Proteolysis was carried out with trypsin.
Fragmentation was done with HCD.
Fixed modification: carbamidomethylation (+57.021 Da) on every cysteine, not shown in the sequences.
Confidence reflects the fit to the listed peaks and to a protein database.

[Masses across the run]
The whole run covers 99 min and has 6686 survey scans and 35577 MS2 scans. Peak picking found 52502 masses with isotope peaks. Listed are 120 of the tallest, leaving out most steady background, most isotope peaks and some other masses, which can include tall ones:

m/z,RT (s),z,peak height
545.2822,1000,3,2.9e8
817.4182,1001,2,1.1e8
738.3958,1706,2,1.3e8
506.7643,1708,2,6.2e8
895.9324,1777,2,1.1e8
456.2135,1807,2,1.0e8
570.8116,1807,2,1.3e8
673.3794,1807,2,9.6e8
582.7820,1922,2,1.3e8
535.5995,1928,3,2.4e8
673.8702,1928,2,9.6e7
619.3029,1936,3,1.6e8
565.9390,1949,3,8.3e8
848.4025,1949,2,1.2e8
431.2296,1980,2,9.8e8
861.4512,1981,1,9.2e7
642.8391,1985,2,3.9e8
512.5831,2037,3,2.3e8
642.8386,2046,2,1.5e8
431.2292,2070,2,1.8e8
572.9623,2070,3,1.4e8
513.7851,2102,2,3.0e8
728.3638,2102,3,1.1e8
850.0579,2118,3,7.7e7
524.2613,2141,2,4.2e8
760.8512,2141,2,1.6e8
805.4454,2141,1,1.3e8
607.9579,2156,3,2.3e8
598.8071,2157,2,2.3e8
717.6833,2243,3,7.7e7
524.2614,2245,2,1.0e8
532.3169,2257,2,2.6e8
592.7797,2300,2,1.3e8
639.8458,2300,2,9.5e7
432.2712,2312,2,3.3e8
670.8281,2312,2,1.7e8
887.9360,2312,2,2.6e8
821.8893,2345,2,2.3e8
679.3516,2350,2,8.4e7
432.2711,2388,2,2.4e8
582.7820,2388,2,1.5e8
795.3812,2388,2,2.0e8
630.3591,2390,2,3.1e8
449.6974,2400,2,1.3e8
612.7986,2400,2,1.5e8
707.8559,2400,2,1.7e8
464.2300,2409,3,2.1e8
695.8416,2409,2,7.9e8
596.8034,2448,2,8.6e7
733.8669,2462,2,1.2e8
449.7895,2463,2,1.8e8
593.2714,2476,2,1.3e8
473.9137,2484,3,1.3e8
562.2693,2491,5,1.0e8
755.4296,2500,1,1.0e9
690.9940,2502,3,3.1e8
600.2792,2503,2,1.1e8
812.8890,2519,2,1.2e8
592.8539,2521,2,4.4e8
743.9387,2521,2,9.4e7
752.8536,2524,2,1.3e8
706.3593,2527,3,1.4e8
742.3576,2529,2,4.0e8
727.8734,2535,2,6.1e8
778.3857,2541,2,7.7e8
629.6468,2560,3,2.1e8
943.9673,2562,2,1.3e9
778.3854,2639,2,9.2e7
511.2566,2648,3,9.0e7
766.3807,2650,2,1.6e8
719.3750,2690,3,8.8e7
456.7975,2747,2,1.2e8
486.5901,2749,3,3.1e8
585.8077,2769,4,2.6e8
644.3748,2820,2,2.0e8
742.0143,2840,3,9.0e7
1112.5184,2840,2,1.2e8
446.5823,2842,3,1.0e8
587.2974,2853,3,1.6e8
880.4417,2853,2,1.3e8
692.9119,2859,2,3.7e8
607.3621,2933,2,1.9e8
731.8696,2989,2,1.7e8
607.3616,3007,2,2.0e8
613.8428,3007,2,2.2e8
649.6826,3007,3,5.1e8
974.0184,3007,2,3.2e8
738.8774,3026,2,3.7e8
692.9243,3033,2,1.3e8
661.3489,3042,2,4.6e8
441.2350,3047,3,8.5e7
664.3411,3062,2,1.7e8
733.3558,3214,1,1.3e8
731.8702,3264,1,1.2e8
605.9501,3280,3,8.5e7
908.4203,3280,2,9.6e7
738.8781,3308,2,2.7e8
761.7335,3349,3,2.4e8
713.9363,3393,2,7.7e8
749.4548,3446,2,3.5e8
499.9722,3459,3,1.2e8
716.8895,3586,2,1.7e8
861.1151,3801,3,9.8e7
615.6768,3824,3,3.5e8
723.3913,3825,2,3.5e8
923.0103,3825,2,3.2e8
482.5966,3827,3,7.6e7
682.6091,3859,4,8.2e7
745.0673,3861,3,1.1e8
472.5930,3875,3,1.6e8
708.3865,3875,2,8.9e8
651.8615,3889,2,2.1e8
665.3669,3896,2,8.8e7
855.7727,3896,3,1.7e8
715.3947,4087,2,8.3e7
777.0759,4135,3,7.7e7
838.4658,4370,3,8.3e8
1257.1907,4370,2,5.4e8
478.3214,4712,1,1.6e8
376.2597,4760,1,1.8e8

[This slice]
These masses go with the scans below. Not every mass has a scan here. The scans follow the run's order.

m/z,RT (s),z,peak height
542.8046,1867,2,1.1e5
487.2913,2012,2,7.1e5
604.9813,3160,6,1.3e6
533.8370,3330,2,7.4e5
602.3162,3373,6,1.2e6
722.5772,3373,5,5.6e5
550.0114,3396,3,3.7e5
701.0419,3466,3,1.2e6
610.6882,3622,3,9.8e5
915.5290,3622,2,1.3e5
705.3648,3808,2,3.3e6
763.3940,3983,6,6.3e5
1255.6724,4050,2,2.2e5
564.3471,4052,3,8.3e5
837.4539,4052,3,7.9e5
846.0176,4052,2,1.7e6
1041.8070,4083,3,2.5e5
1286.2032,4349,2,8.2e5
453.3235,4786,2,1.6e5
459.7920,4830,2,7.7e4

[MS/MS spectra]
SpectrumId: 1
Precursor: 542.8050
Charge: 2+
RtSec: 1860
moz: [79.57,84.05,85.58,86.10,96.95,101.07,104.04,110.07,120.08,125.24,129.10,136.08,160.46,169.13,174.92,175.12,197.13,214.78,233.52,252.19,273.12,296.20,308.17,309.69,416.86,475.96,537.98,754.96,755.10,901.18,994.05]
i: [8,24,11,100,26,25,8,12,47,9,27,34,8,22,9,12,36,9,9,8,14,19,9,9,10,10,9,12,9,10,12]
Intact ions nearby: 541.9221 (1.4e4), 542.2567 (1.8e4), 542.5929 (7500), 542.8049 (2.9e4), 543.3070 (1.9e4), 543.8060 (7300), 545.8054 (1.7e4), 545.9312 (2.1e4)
Explained peaks: no ion series assigned
Peptide call: unassigned

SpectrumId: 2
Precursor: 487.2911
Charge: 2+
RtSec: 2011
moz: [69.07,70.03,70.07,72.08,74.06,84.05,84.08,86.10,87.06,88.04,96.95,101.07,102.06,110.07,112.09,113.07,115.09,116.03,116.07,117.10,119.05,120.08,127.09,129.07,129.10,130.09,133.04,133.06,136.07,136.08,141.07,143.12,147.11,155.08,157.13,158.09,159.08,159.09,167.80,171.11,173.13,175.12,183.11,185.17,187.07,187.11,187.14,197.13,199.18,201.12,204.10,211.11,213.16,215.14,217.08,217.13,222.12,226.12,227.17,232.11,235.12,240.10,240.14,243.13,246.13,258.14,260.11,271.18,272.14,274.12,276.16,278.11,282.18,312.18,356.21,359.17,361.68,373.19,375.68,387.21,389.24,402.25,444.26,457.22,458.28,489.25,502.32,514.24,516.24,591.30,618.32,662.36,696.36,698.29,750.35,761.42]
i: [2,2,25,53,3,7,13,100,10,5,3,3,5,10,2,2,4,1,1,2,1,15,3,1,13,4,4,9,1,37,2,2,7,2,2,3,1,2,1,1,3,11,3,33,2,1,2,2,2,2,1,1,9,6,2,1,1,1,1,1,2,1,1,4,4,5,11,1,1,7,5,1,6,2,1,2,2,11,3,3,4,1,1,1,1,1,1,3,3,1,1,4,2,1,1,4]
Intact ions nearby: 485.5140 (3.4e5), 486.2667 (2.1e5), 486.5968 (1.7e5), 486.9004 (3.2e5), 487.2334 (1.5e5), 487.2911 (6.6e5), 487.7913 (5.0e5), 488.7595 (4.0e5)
Explained peaks: {"147.11": "y1 +K", "276.16": "y2 +E", "389.24": "y3 +I", "502.32": "y4 +L", "662.36": "y5 +C", "761.42": "y6 +V", "213.16": "b2 +VL", "129.10": "y1-H2O", "130.09": "y1-NH3", "258.14": "y2-H2O", "185.17": "a2", "199.18": "int. LI-CO", "215.14": "int. IE-CO", "227.17": "int. LI", "232.11": "int. VC-CO", "243.13": "int. IE", "246.13": "int. CL-CO", "260.11": "int. VC", "274.12": "int. CL", "373.19": "int. LVC", "387.21": "int. CLI", "72.08": "Imm-V", "84.05": "Imm-E-H2O", "84.08": "Imm-K-NH3", "86.10": "Imm-L/I", "102.06": "Imm-E", "133.04": "Imm-C(cam)"}
Peptide call: VLVCLIEK, probability 0.80 or VIVCLIEK, probability 0.20
These differ only by I and L, which have the same mass.

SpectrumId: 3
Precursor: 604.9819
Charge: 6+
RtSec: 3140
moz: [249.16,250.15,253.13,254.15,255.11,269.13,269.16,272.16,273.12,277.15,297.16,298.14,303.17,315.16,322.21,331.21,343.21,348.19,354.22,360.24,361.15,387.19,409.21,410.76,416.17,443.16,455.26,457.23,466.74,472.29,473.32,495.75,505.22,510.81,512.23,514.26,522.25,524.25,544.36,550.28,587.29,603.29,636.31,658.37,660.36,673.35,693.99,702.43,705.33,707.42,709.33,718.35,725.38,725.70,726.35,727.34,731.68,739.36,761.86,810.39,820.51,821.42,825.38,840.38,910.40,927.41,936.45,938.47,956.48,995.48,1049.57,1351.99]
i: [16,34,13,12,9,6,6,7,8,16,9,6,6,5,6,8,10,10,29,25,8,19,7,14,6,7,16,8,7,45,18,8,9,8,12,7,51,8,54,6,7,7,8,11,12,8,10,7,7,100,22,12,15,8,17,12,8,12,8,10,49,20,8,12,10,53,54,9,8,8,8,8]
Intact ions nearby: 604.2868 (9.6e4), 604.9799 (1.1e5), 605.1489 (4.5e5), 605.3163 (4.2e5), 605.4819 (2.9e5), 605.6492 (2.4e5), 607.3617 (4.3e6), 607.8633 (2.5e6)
Explained peaks: {"360.24": "y3 +KGR", "473.32": "y4 +L", "544.36": "y5 +A", "707.42": "y6 +Y", "354.22": "y6^2", "820.51": "y7 +I", "410.76": "y7^2", "510.81": "y9^2 +SI", "660.36": "y12^2 +NAN", "315.16": "b3 +(carb)-LSA", "718.35": "b13^2", "731.68": "b19^3", "343.21": "y3-NH3", "297.16": "b3-H2O", "636.31": "b12-NH3^2", "709.33": "b13-H2O^2", "255.11": "int. ANS-H2O", "273.12": "int. ANS", "348.19": "int. IYA", "512.23": "int. PHYN"}
Peptide call: (carb)-LSAEHGSLHKNAM(ox)FVPHYNLNANSIIYALKGR, probability 0.20 or LSAEHGSLHK(carb)NAM(ox)FVPHYNLNANSIIYALKGR, probability 0.20 or none of these, probability 0.60
Positional isomers that this scan does not fully resolve.

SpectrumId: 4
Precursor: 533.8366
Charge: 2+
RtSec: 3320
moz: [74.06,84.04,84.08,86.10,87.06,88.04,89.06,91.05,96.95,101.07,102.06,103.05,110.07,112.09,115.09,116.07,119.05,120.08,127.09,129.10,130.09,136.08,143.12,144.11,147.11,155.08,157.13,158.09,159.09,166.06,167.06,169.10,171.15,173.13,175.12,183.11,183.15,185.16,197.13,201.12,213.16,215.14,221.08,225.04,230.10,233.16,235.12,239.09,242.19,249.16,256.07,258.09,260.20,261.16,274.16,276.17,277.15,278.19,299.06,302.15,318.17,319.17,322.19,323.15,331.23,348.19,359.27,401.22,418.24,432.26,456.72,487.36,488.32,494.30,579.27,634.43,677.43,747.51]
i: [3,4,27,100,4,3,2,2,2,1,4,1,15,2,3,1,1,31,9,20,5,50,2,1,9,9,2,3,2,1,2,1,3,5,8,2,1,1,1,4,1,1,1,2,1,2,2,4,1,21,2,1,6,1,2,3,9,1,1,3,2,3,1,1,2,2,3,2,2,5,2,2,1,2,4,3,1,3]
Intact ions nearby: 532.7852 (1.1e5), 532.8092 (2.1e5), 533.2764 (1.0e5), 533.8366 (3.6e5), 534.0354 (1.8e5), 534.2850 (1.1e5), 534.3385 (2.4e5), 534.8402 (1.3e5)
Explained peaks: {"147.11": "y1 +K", "260.20": "y2 +L", "359.27": "y3 +V", "487.36": "y4 +K", "634.43": "y5 +F", "747.51": "y6 +I", "130.09": "y1-NH3", "242.19": "y2-H2O", "302.15": "b2-H2O", "129.10": "a1", "185.16": "int. VL-CO", "213.16": "int. VL", "233.16": "int. IF-CO", "249.16": "int. YI-CO", "261.16": "int. IF", "276.17": "int. FK", "277.15": "int. YI", "488.32": "int. IFKV", "84.08": "Imm-K-NH3", "86.10": "Imm-L/I", "120.08": "Imm-F", "136.08": "Imm-Y"}
Peptide call: (carb)-IYIFKVLK, probability 0.45 or none of these, probability 0.55

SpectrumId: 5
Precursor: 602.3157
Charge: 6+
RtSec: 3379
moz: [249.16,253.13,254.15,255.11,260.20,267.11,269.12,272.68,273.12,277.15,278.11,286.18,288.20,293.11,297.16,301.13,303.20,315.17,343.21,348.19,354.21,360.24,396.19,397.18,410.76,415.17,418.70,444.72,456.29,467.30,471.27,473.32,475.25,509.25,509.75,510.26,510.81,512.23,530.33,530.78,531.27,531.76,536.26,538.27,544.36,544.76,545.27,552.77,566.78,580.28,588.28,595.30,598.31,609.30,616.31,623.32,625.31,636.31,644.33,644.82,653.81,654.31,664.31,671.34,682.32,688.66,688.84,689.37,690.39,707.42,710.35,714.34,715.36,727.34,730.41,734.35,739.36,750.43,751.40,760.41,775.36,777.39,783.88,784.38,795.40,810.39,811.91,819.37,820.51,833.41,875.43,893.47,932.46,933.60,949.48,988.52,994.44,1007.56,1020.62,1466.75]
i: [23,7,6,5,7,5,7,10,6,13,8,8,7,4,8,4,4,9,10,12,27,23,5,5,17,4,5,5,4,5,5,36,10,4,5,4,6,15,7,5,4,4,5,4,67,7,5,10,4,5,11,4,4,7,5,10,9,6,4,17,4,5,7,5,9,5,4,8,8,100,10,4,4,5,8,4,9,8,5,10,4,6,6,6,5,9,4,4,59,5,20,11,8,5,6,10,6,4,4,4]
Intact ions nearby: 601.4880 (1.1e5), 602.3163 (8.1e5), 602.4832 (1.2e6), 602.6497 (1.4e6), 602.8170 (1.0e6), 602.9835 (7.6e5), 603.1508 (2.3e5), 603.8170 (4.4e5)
Explained peaks: {"360.24": "y3 +KGR", "473.32": "y4 +L", "544.36": "y5 +A", "272.68": "y5^2", "707.42": "y6 +Y", "354.21": "y6^2", "820.51": "y7 +I", "410.76": "y7^2", "933.60": "y8 +I", "467.30": "y8^2", "1020.62": "y9 +S", "510.81": "y9^2", "538.27": "b5", "682.32": "b7 +GS", "795.40": "b8 +L", "932.46": "b9 +H", "609.30": "b11^2 +K(carb)N", "644.82": "b12^2 +A", "710.35": "b13^2 +M", "783.88": "b14^2 +F", "833.41": "b15^2 +V", "343.21": "y3-NH3", "456.29": "y4-NH3", "690.39": "y6-NH3", "254.15": "b3-H2O", "664.31": "b7-H2O", "777.39": "b8-H2O", "636.31": "b12-NH3^2", "775.36": "b14-NH3^2", "249.16": "int. IY-CO", "255.11": "int. ANS-H2O", "267.11": "int. EH", "273.12": "int. ANS", "277.15": "int. IY", "278.11": "int. YN", "297.16": "int. NSI-H2O", "315.17": "int. NSI", "348.19": "int. IYA", "415.17": "int. HYN", "512.23": "int. PHYN", "625.31": "int. PHYNL", "739.36": "int. PHYNLN"}
Peptide call: LSAEHGSLHK(carb)NAMFVPHYNLNANSIIYALKGR, probability 0.85 or none of these, probability 0.15

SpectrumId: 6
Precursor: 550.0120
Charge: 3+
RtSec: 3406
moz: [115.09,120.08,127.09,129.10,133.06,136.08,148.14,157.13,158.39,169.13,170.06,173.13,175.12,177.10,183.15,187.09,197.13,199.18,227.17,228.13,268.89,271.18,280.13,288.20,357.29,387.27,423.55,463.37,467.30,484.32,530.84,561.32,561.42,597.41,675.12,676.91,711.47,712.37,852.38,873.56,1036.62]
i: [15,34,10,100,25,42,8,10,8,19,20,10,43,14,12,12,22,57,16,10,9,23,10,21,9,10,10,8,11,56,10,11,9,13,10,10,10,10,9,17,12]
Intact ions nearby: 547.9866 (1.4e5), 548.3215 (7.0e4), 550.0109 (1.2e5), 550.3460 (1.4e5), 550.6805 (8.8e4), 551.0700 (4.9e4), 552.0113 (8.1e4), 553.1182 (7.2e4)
Explained peaks: {"175.12": "y1 +R", "288.20": "y2 +I", "387.27": "y3 +V", "484.32": "y4 +P", "597.41": "y5 +L", "873.56": "y7 +YI", "1036.62": "y8 +Y", "227.17": "b2 +LI", "271.18": "y2-NH3", "467.30": "y4-NH3", "199.18": "a2", "169.13": "int. PV-CO", "197.13": "int. PV", "136.08": "Imm-Y"}
Peptide call: LITGVKYYILPVIR, probability 0.90 or LLTGVKYYILPVIR, probability 0.05
These differ only by I and L, which have the same mass.

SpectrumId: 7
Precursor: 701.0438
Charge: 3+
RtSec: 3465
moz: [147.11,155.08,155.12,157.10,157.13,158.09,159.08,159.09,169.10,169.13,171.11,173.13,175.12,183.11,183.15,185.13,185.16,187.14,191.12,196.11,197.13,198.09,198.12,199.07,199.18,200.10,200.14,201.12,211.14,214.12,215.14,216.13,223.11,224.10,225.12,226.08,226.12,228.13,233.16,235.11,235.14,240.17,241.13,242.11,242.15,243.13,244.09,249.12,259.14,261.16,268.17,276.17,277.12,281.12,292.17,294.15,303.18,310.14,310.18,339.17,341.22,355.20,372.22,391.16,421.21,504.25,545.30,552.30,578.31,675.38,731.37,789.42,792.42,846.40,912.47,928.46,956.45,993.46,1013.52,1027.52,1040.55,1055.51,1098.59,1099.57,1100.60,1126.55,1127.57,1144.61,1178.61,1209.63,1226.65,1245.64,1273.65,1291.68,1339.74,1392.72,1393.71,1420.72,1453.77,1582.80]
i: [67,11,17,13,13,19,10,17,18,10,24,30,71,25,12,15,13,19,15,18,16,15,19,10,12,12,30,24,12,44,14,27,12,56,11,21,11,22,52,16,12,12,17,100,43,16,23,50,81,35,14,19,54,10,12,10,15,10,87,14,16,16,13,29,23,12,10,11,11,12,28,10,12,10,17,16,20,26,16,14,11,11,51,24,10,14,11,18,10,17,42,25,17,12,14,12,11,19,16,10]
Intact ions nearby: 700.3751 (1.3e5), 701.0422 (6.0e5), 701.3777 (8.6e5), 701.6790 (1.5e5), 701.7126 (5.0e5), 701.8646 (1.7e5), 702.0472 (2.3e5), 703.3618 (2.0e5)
Explained peaks: {"147.11": "y1 +K", "310.18": "y2 +Y", "552.30": "y4 +LE", "1098.59": "y8", "1226.65": "y9 +Q", "1339.74": "y10 +L", "1453.77": "y11 +N", "1582.80": "y12 +E", "259.14": "b2 +SK(carb)", "372.22": "b3 +I", "292.17": "y2-H2O", "421.21": "y3-H2O", "1209.63": "y9-NH3", "241.13": "b2-H2O", "242.11": "b2-NH3", "355.20": "b3-NH3", "391.16": "int. FEN", "504.25": "int. IFEN"}
Peptide call: SK(carb)IFENLQNYRLLEYK, probability 0.85 or none of these, probability 0.15

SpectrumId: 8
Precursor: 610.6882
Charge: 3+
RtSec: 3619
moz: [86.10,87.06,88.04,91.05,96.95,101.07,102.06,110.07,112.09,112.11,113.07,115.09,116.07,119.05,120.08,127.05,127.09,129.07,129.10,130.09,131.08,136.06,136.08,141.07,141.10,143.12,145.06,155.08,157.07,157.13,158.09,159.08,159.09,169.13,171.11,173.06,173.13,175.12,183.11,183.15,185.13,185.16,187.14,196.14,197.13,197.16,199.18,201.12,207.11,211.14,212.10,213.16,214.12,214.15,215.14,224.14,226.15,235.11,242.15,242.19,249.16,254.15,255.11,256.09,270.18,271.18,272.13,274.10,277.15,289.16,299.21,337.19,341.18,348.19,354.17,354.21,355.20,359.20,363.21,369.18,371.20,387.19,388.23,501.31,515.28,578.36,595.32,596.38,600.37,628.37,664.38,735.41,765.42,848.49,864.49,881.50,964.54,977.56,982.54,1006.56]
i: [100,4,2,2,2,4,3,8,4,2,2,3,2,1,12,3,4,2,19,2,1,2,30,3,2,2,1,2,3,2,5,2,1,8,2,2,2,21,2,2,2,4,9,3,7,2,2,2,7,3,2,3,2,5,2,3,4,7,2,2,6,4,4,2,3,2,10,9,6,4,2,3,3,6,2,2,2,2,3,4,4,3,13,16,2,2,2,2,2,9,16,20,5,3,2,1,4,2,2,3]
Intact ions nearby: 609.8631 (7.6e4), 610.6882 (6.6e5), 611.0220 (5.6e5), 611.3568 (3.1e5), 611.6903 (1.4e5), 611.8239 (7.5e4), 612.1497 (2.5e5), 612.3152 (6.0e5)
Explained peaks: {"175.12": "y1 +R", "289.16": "y2 +N", "388.23": "y3 +V", "501.31": "y4 +L", "664.38": "y5 +Y", "735.41": "y6 +A", "848.49": "y7 +I", "1006.56": "y9 +GT", "173.06": "b2 +GD", "274.10": "b3 +T", "387.19": "b4 +I", "515.28": "b5 +K", "628.37": "b6 +L", "363.21": "b7^2 +P", "881.50": "b9 +VG", "158.09": "y1-NH3", "272.13": "y2-NH3", "371.20": "y3-NH3", "256.09": "b3-H2O", "369.18": "b4-H2O", "354.21": "b7-H2O^2", "864.49": "b9-NH3", "964.54": "b10-H2O", "145.06": "a2", "600.37": "a6", "131.08": "int. GT-CO", "141.07": "int. GT-H2O", "157.13": "int. IA-CO", "159.08": "int. GT", "169.13": "int. PV-CO", "183.15": "int. LP-CO", "185.13": "int. IA", "185.16": "int. LV-CO", "187.14": "int. TI-CO", "197.13": "int. PV", "207.11": "int. AY-CO", "211.14": "int. LP", "213.16": "int. LV", "214.12": "int. VN", "215.14": "int. TI", "235.11": "int. AY", "242.19": "int. IK", "249.16": "int. YL-CO", "254.15": "int. PVG", "277.15": "int. YL", "348.19": "int. IAY", "355.20": "int. PVGT", "86.10": "Imm-L/I", "87.06": "Imm-N", "88.04": "Imm-D", "112.09": "Imm-R-NH3", "136.08": "Imm-Y"}
Peptide call: GDTIKLPVGTIAYLVNR, probability 0.99

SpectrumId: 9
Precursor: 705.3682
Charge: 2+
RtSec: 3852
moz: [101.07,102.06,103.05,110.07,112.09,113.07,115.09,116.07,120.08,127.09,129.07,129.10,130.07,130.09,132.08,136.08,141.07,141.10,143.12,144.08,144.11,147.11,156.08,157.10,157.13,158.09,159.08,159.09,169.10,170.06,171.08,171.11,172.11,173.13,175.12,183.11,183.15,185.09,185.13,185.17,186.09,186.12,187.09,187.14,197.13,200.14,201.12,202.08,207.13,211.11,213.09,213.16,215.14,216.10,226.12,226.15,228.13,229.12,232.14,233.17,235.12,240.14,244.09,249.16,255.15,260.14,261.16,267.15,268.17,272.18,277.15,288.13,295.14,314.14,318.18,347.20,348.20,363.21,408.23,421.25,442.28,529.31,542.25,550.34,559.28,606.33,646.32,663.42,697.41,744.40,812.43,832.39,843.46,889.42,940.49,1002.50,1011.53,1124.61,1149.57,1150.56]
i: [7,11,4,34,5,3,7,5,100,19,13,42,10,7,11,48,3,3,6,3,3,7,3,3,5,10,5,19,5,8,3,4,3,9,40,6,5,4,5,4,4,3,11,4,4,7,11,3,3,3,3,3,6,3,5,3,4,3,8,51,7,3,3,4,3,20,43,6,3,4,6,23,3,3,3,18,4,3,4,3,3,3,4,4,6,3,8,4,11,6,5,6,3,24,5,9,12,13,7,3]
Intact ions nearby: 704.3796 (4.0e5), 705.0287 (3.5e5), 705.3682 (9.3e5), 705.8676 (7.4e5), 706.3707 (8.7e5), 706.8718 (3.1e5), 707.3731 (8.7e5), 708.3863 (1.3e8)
Explained peaks: {"175.12": "y1 +R", "347.20": "y3 +TA", "559.28": "y5 +PD", "646.32": "y6 +S", "832.39": "y7 +W", "889.42": "y8 +G", "1002.50": "y9 +I", "1149.57": "y10 +F", "261.16": "b2 +IF", "408.23": "b3 +F", "158.09": "y1-NH3", "542.25": "y5-NH3", "233.17": "a2", "314.14": "int. PDT", "318.18": "int. FIG", "112.09": "Imm-R-NH3", "120.08": "Imm-F", "159.09": "Imm-W"}
Peptide call: IFFIGWSPDTAR, probability 0.90

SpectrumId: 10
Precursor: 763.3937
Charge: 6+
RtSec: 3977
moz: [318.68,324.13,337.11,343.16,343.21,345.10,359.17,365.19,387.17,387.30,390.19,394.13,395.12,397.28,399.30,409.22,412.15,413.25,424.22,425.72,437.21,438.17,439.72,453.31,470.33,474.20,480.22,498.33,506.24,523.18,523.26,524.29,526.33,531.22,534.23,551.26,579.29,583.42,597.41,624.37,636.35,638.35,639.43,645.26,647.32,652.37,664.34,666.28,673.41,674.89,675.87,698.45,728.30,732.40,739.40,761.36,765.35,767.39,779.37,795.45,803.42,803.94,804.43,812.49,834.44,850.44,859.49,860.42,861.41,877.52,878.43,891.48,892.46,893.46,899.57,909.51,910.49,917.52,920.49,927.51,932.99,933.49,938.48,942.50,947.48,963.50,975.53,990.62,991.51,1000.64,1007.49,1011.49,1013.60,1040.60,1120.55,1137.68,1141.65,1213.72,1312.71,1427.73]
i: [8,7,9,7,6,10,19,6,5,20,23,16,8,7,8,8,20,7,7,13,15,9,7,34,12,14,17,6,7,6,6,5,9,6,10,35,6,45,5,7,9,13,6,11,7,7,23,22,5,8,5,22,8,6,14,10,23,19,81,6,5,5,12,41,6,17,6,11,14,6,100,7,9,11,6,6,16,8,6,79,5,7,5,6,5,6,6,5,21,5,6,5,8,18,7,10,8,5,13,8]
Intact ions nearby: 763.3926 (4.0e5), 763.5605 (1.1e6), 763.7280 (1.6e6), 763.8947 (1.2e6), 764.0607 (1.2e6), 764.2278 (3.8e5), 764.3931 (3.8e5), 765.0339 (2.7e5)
Explained peaks: no ion series assigned
Peptide call: unknown

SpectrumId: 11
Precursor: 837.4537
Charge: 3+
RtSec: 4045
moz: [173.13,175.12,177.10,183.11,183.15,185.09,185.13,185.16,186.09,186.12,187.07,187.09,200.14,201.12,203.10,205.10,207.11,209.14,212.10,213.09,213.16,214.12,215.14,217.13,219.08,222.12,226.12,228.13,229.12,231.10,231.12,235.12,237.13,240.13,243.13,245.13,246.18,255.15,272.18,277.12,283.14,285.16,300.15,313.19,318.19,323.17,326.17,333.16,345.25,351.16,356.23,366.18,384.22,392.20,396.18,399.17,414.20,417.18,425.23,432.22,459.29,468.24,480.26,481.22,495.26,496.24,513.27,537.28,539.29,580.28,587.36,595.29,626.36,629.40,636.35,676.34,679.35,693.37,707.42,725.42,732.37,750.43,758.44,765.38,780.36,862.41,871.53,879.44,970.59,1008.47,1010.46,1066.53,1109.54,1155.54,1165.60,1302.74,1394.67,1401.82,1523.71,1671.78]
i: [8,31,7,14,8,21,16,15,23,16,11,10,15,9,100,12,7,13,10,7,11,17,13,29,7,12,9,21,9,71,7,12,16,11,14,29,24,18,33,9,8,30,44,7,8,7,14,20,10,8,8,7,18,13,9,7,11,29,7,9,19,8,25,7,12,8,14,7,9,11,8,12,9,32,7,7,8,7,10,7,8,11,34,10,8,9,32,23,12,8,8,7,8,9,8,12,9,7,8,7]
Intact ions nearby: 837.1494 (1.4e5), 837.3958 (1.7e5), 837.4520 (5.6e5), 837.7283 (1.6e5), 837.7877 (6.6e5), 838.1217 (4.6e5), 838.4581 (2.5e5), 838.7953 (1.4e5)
Explained peaks: {"246.18": "y2 +VK", "345.25": "y3 +V", "173.13": "y3^2", "459.29": "y4 +N", "629.40": "y6 +GL", "758.44": "y7 +E", "871.53": "y8 +I", "970.59": "y9 +V", "1302.74": "y12 +FGQ", "1401.82": "y13 +V", "231.10": "b2 +TE", "417.18": "b3 +W", "1010.46": "b8", "1109.54": "b9 +V", "213.09": "b2-H2O", "399.17": "b3-H2O", "1394.67": "b12-H2O", "1523.71": "b13-NH3", "203.10": "a2", "285.16": "int. GQV", "300.15": "int. IEG", "313.19": "int. NVV", "333.16": "int. FGQ", "384.22": "int. GLNV", "414.20": "int. EGLN", "432.22": "int. VFGQ", "481.22": "int. DGK(carb)H"}
Peptide call: TEWLDGK(carb)HVVFGQVIEGLNVVK, probability 0.90

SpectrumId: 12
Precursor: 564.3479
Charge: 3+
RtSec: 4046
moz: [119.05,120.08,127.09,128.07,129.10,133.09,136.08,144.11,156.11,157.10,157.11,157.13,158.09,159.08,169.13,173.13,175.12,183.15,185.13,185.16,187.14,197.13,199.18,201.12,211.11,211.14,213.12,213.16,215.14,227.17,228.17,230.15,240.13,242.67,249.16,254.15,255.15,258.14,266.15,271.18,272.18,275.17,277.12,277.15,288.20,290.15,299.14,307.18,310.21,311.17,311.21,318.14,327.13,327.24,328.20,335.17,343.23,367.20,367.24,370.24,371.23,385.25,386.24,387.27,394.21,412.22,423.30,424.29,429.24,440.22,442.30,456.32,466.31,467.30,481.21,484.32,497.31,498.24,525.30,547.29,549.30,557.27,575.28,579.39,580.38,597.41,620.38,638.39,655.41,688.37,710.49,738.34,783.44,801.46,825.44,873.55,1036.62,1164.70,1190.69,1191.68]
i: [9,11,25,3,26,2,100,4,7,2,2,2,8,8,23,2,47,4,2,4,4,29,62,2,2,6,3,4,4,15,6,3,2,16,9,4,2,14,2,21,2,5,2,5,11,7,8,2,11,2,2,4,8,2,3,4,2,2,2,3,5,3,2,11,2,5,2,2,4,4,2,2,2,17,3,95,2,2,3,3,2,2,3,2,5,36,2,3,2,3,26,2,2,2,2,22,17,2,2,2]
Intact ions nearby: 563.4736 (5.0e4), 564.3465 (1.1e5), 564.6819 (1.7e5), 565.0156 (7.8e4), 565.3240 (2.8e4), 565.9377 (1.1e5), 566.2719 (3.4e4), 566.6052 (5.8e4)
Compared with scan 6, the neutral mass is about 43.01 Da heavier. Shared peaks include that scan's b2, y1, y2, y3, y5, y7 and y8.
Explained peaks: {"175.12": "y1 +R", "288.20": "y2 +I", "387.27": "y3 +V", "242.67": "y4^2 +P", "597.41": "y5 +L", "710.49": "y6 +I", "873.55": "y7 +Y", "1036.62": "y8 +Y", "227.17": "b2 +LI", "385.25": "b4 +TG", "655.41": "b6 +VK(carb)", "157.11": "y1-H2O", "158.09": "y1-NH3", "271.18": "y2-NH3", "370.24": "y3-NH3", "466.31": "y4-H2O", "467.30": "y4-NH3", "580.38": "y5-NH3", "310.21": "b3-H2O", "367.24": "b4-H2O", "638.39": "b6-NH3", "199.18": "a2", "129.10": "int. GV-CO", "157.10": "int. GV", "159.08": "int. TG", "169.13": "int. PV-CO", "183.15": "int. LP-CO", "185.16": "int. VI-CO", "187.14": "int. IT-CO", "197.13": "int. PV", "211.14": "int. LP", "213.16": "int. VI", "215.14": "int. IT", "240.13": "int. TGV-H2O", "249.16": "int. YI-CO", "258.14": "int. TGV", "277.15": "int. YI", "299.14": "int. YY-CO", "307.18": "int. K(carb)Y-CO", "327.13": "int. YY", "328.20": "int. GVK(carb)", "335.17": "int. K(carb)Y", "371.23": "int. ITGV", "423.30": "int. ILPV", "429.24": "int. TGVK(carb)", "440.22": "int. YYI", "498.24": "int. K(carb)YY", "136.08": "Imm-Y"}
Peptide call: LITGVK(carb)YYILPVIR, probability 0.90

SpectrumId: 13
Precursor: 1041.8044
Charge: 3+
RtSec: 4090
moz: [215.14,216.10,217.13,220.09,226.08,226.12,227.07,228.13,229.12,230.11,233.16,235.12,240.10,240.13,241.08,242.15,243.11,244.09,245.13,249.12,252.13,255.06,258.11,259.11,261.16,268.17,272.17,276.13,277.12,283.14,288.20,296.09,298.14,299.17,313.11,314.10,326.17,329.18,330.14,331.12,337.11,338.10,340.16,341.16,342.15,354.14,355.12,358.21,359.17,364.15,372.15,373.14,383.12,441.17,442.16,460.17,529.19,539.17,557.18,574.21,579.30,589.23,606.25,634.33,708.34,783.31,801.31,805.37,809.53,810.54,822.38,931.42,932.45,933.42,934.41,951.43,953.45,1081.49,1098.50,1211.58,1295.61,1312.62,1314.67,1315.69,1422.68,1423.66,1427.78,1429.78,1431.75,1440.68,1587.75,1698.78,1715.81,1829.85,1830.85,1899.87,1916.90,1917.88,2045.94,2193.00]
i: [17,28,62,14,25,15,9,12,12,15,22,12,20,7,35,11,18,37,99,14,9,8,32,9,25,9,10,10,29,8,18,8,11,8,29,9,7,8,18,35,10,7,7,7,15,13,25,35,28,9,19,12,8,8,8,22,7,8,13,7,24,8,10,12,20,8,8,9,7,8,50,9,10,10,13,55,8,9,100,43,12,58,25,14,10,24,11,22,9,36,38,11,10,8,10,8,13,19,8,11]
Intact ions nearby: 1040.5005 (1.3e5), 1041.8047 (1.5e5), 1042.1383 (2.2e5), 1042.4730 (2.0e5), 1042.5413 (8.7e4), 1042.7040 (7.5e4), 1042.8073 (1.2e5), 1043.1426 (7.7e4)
Explained peaks: {"288.20": "y2 +IR", "579.30": "y5 +N(-nh3)GH", "708.34": "y6 +E", "822.38": "y7 +N", "951.43": "y8 +E", "1098.50": "y9 +F", "1211.58": "y10 +L", "1312.62": "y11 +T", "1440.68": "y12 +Q", "1587.75": "y13 +F", "1715.81": "y14 +Q", "1829.85": "y15 +N", "1916.90": "y16 +S", "2045.94": "y17 +E", "2193.00": "y18 +F", "331.12": "b3 +SDQ", "460.17": "b4 +E", "574.21": "b5 +N", "931.42": "b8 +PFI", "805.37": "y7-NH3", "933.42": "y8-H2O", "934.41": "y8-NH3", "1295.61": "y11-NH3", "1422.68": "y12-H2O", "1423.66": "y12-NH3", "1698.78": "y14-NH3", "1899.87": "y16-NH3", "313.11": "b3-H2O", "314.10": "b3-NH3", "442.16": "b4-H2O", "557.18": "b5-NH3", "801.31": "b7-NH3", "215.14": "int. TL", "216.10": "int. DQ-CO", "217.13": "int. PF-CO", "227.07": "int. EN(-nh3)", "230.11": "int. QT", "233.16": "int. FI-CO", "240.10": "int. QE-H2O", "243.11": "int. NQ", "244.09": "int. DQ", "245.13": "int. PF", "249.12": "int. FE-CO", "258.11": "int. QE", "259.11": "int. FE-H2O", "261.16": "int. FI", "276.13": "int. QF", "277.12": "int. FE", "330.14": "int. SNQ", "358.21": "int. PFI", "359.17": "int. NPF", "364.15": "int. FES", "372.15": "int. QEN", "1830.85": "y15 isotope"}
Peptide call: SDQENPFIFESNQFQTLFENEN(-nh3)GHIR, probability 0.70 or none of these, probability 0.30

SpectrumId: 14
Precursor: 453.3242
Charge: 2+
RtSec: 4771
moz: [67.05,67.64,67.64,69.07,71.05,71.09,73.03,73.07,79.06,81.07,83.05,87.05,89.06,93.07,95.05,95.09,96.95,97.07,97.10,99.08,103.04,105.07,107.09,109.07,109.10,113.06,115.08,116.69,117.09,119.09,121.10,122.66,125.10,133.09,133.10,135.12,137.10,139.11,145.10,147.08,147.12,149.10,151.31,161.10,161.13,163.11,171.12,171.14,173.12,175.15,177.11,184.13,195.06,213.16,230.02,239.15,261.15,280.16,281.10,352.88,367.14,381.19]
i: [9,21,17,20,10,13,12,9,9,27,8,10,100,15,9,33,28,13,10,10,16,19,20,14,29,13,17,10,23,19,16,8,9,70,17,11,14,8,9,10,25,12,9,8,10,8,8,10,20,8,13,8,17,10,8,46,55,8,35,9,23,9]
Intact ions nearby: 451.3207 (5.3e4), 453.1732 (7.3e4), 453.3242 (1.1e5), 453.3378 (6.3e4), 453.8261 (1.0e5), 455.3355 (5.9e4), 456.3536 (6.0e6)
Explained peaks: no ion series assigned
Peptide call: unknown

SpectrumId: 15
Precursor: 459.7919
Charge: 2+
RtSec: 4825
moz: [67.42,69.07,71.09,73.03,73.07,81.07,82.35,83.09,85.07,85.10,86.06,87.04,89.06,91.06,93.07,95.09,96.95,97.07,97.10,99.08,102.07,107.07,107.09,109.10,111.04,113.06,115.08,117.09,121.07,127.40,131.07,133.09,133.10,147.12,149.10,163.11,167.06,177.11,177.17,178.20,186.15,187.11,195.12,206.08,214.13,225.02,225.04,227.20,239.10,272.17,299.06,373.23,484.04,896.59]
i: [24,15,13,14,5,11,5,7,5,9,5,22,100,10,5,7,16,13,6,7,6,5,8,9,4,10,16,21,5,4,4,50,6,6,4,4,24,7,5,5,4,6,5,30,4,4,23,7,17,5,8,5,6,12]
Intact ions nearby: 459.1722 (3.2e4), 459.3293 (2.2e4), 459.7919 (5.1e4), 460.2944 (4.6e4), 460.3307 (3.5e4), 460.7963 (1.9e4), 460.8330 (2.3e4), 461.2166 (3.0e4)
Explained peaks: no ion series assigned
Peptide call: unknown

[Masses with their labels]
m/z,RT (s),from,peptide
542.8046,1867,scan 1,not assigned
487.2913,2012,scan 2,VLVCLIEK (I or L uncertain)
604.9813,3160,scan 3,(carb)-LSAEHGSLHKNAM(ox)FVPHYNLNANSIIYALKGR (only a guess)
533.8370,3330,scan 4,(carb)-IYIFKVLK (only a guess)
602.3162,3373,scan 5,LSAEHGSLHK(carb)NAMFVPHYNLNANSIIYALKGR
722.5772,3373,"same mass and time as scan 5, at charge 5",LSAEHGSLHK(carb)NAMFVPHYNLNANSIIYALKGR
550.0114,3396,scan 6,LITGVKYYILPVIR
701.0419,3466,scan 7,SK(carb)IFENLQNYRLLEYK
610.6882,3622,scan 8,GDTIKLPVGTIAYLVNR
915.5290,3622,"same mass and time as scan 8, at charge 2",GDTIKLPVGTIAYLVNR
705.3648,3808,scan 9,IFFIGWSPDTAR
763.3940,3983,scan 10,not assigned
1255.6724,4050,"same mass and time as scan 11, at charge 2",TEWLDGK(carb)HVVFGQVIEGLNVVK
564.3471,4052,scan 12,LITGVK(carb)YYILPVIR
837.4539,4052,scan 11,TEWLDGK(carb)HVVFGQVIEGLNVVK
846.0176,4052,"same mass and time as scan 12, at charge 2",LITGVK(carb)YYILPVIR
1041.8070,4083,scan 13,SDQENPFIFESNQFQTLFENEN(-nh3)GHIR (uncertain)
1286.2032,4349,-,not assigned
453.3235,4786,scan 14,not assigned
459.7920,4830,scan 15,not assigned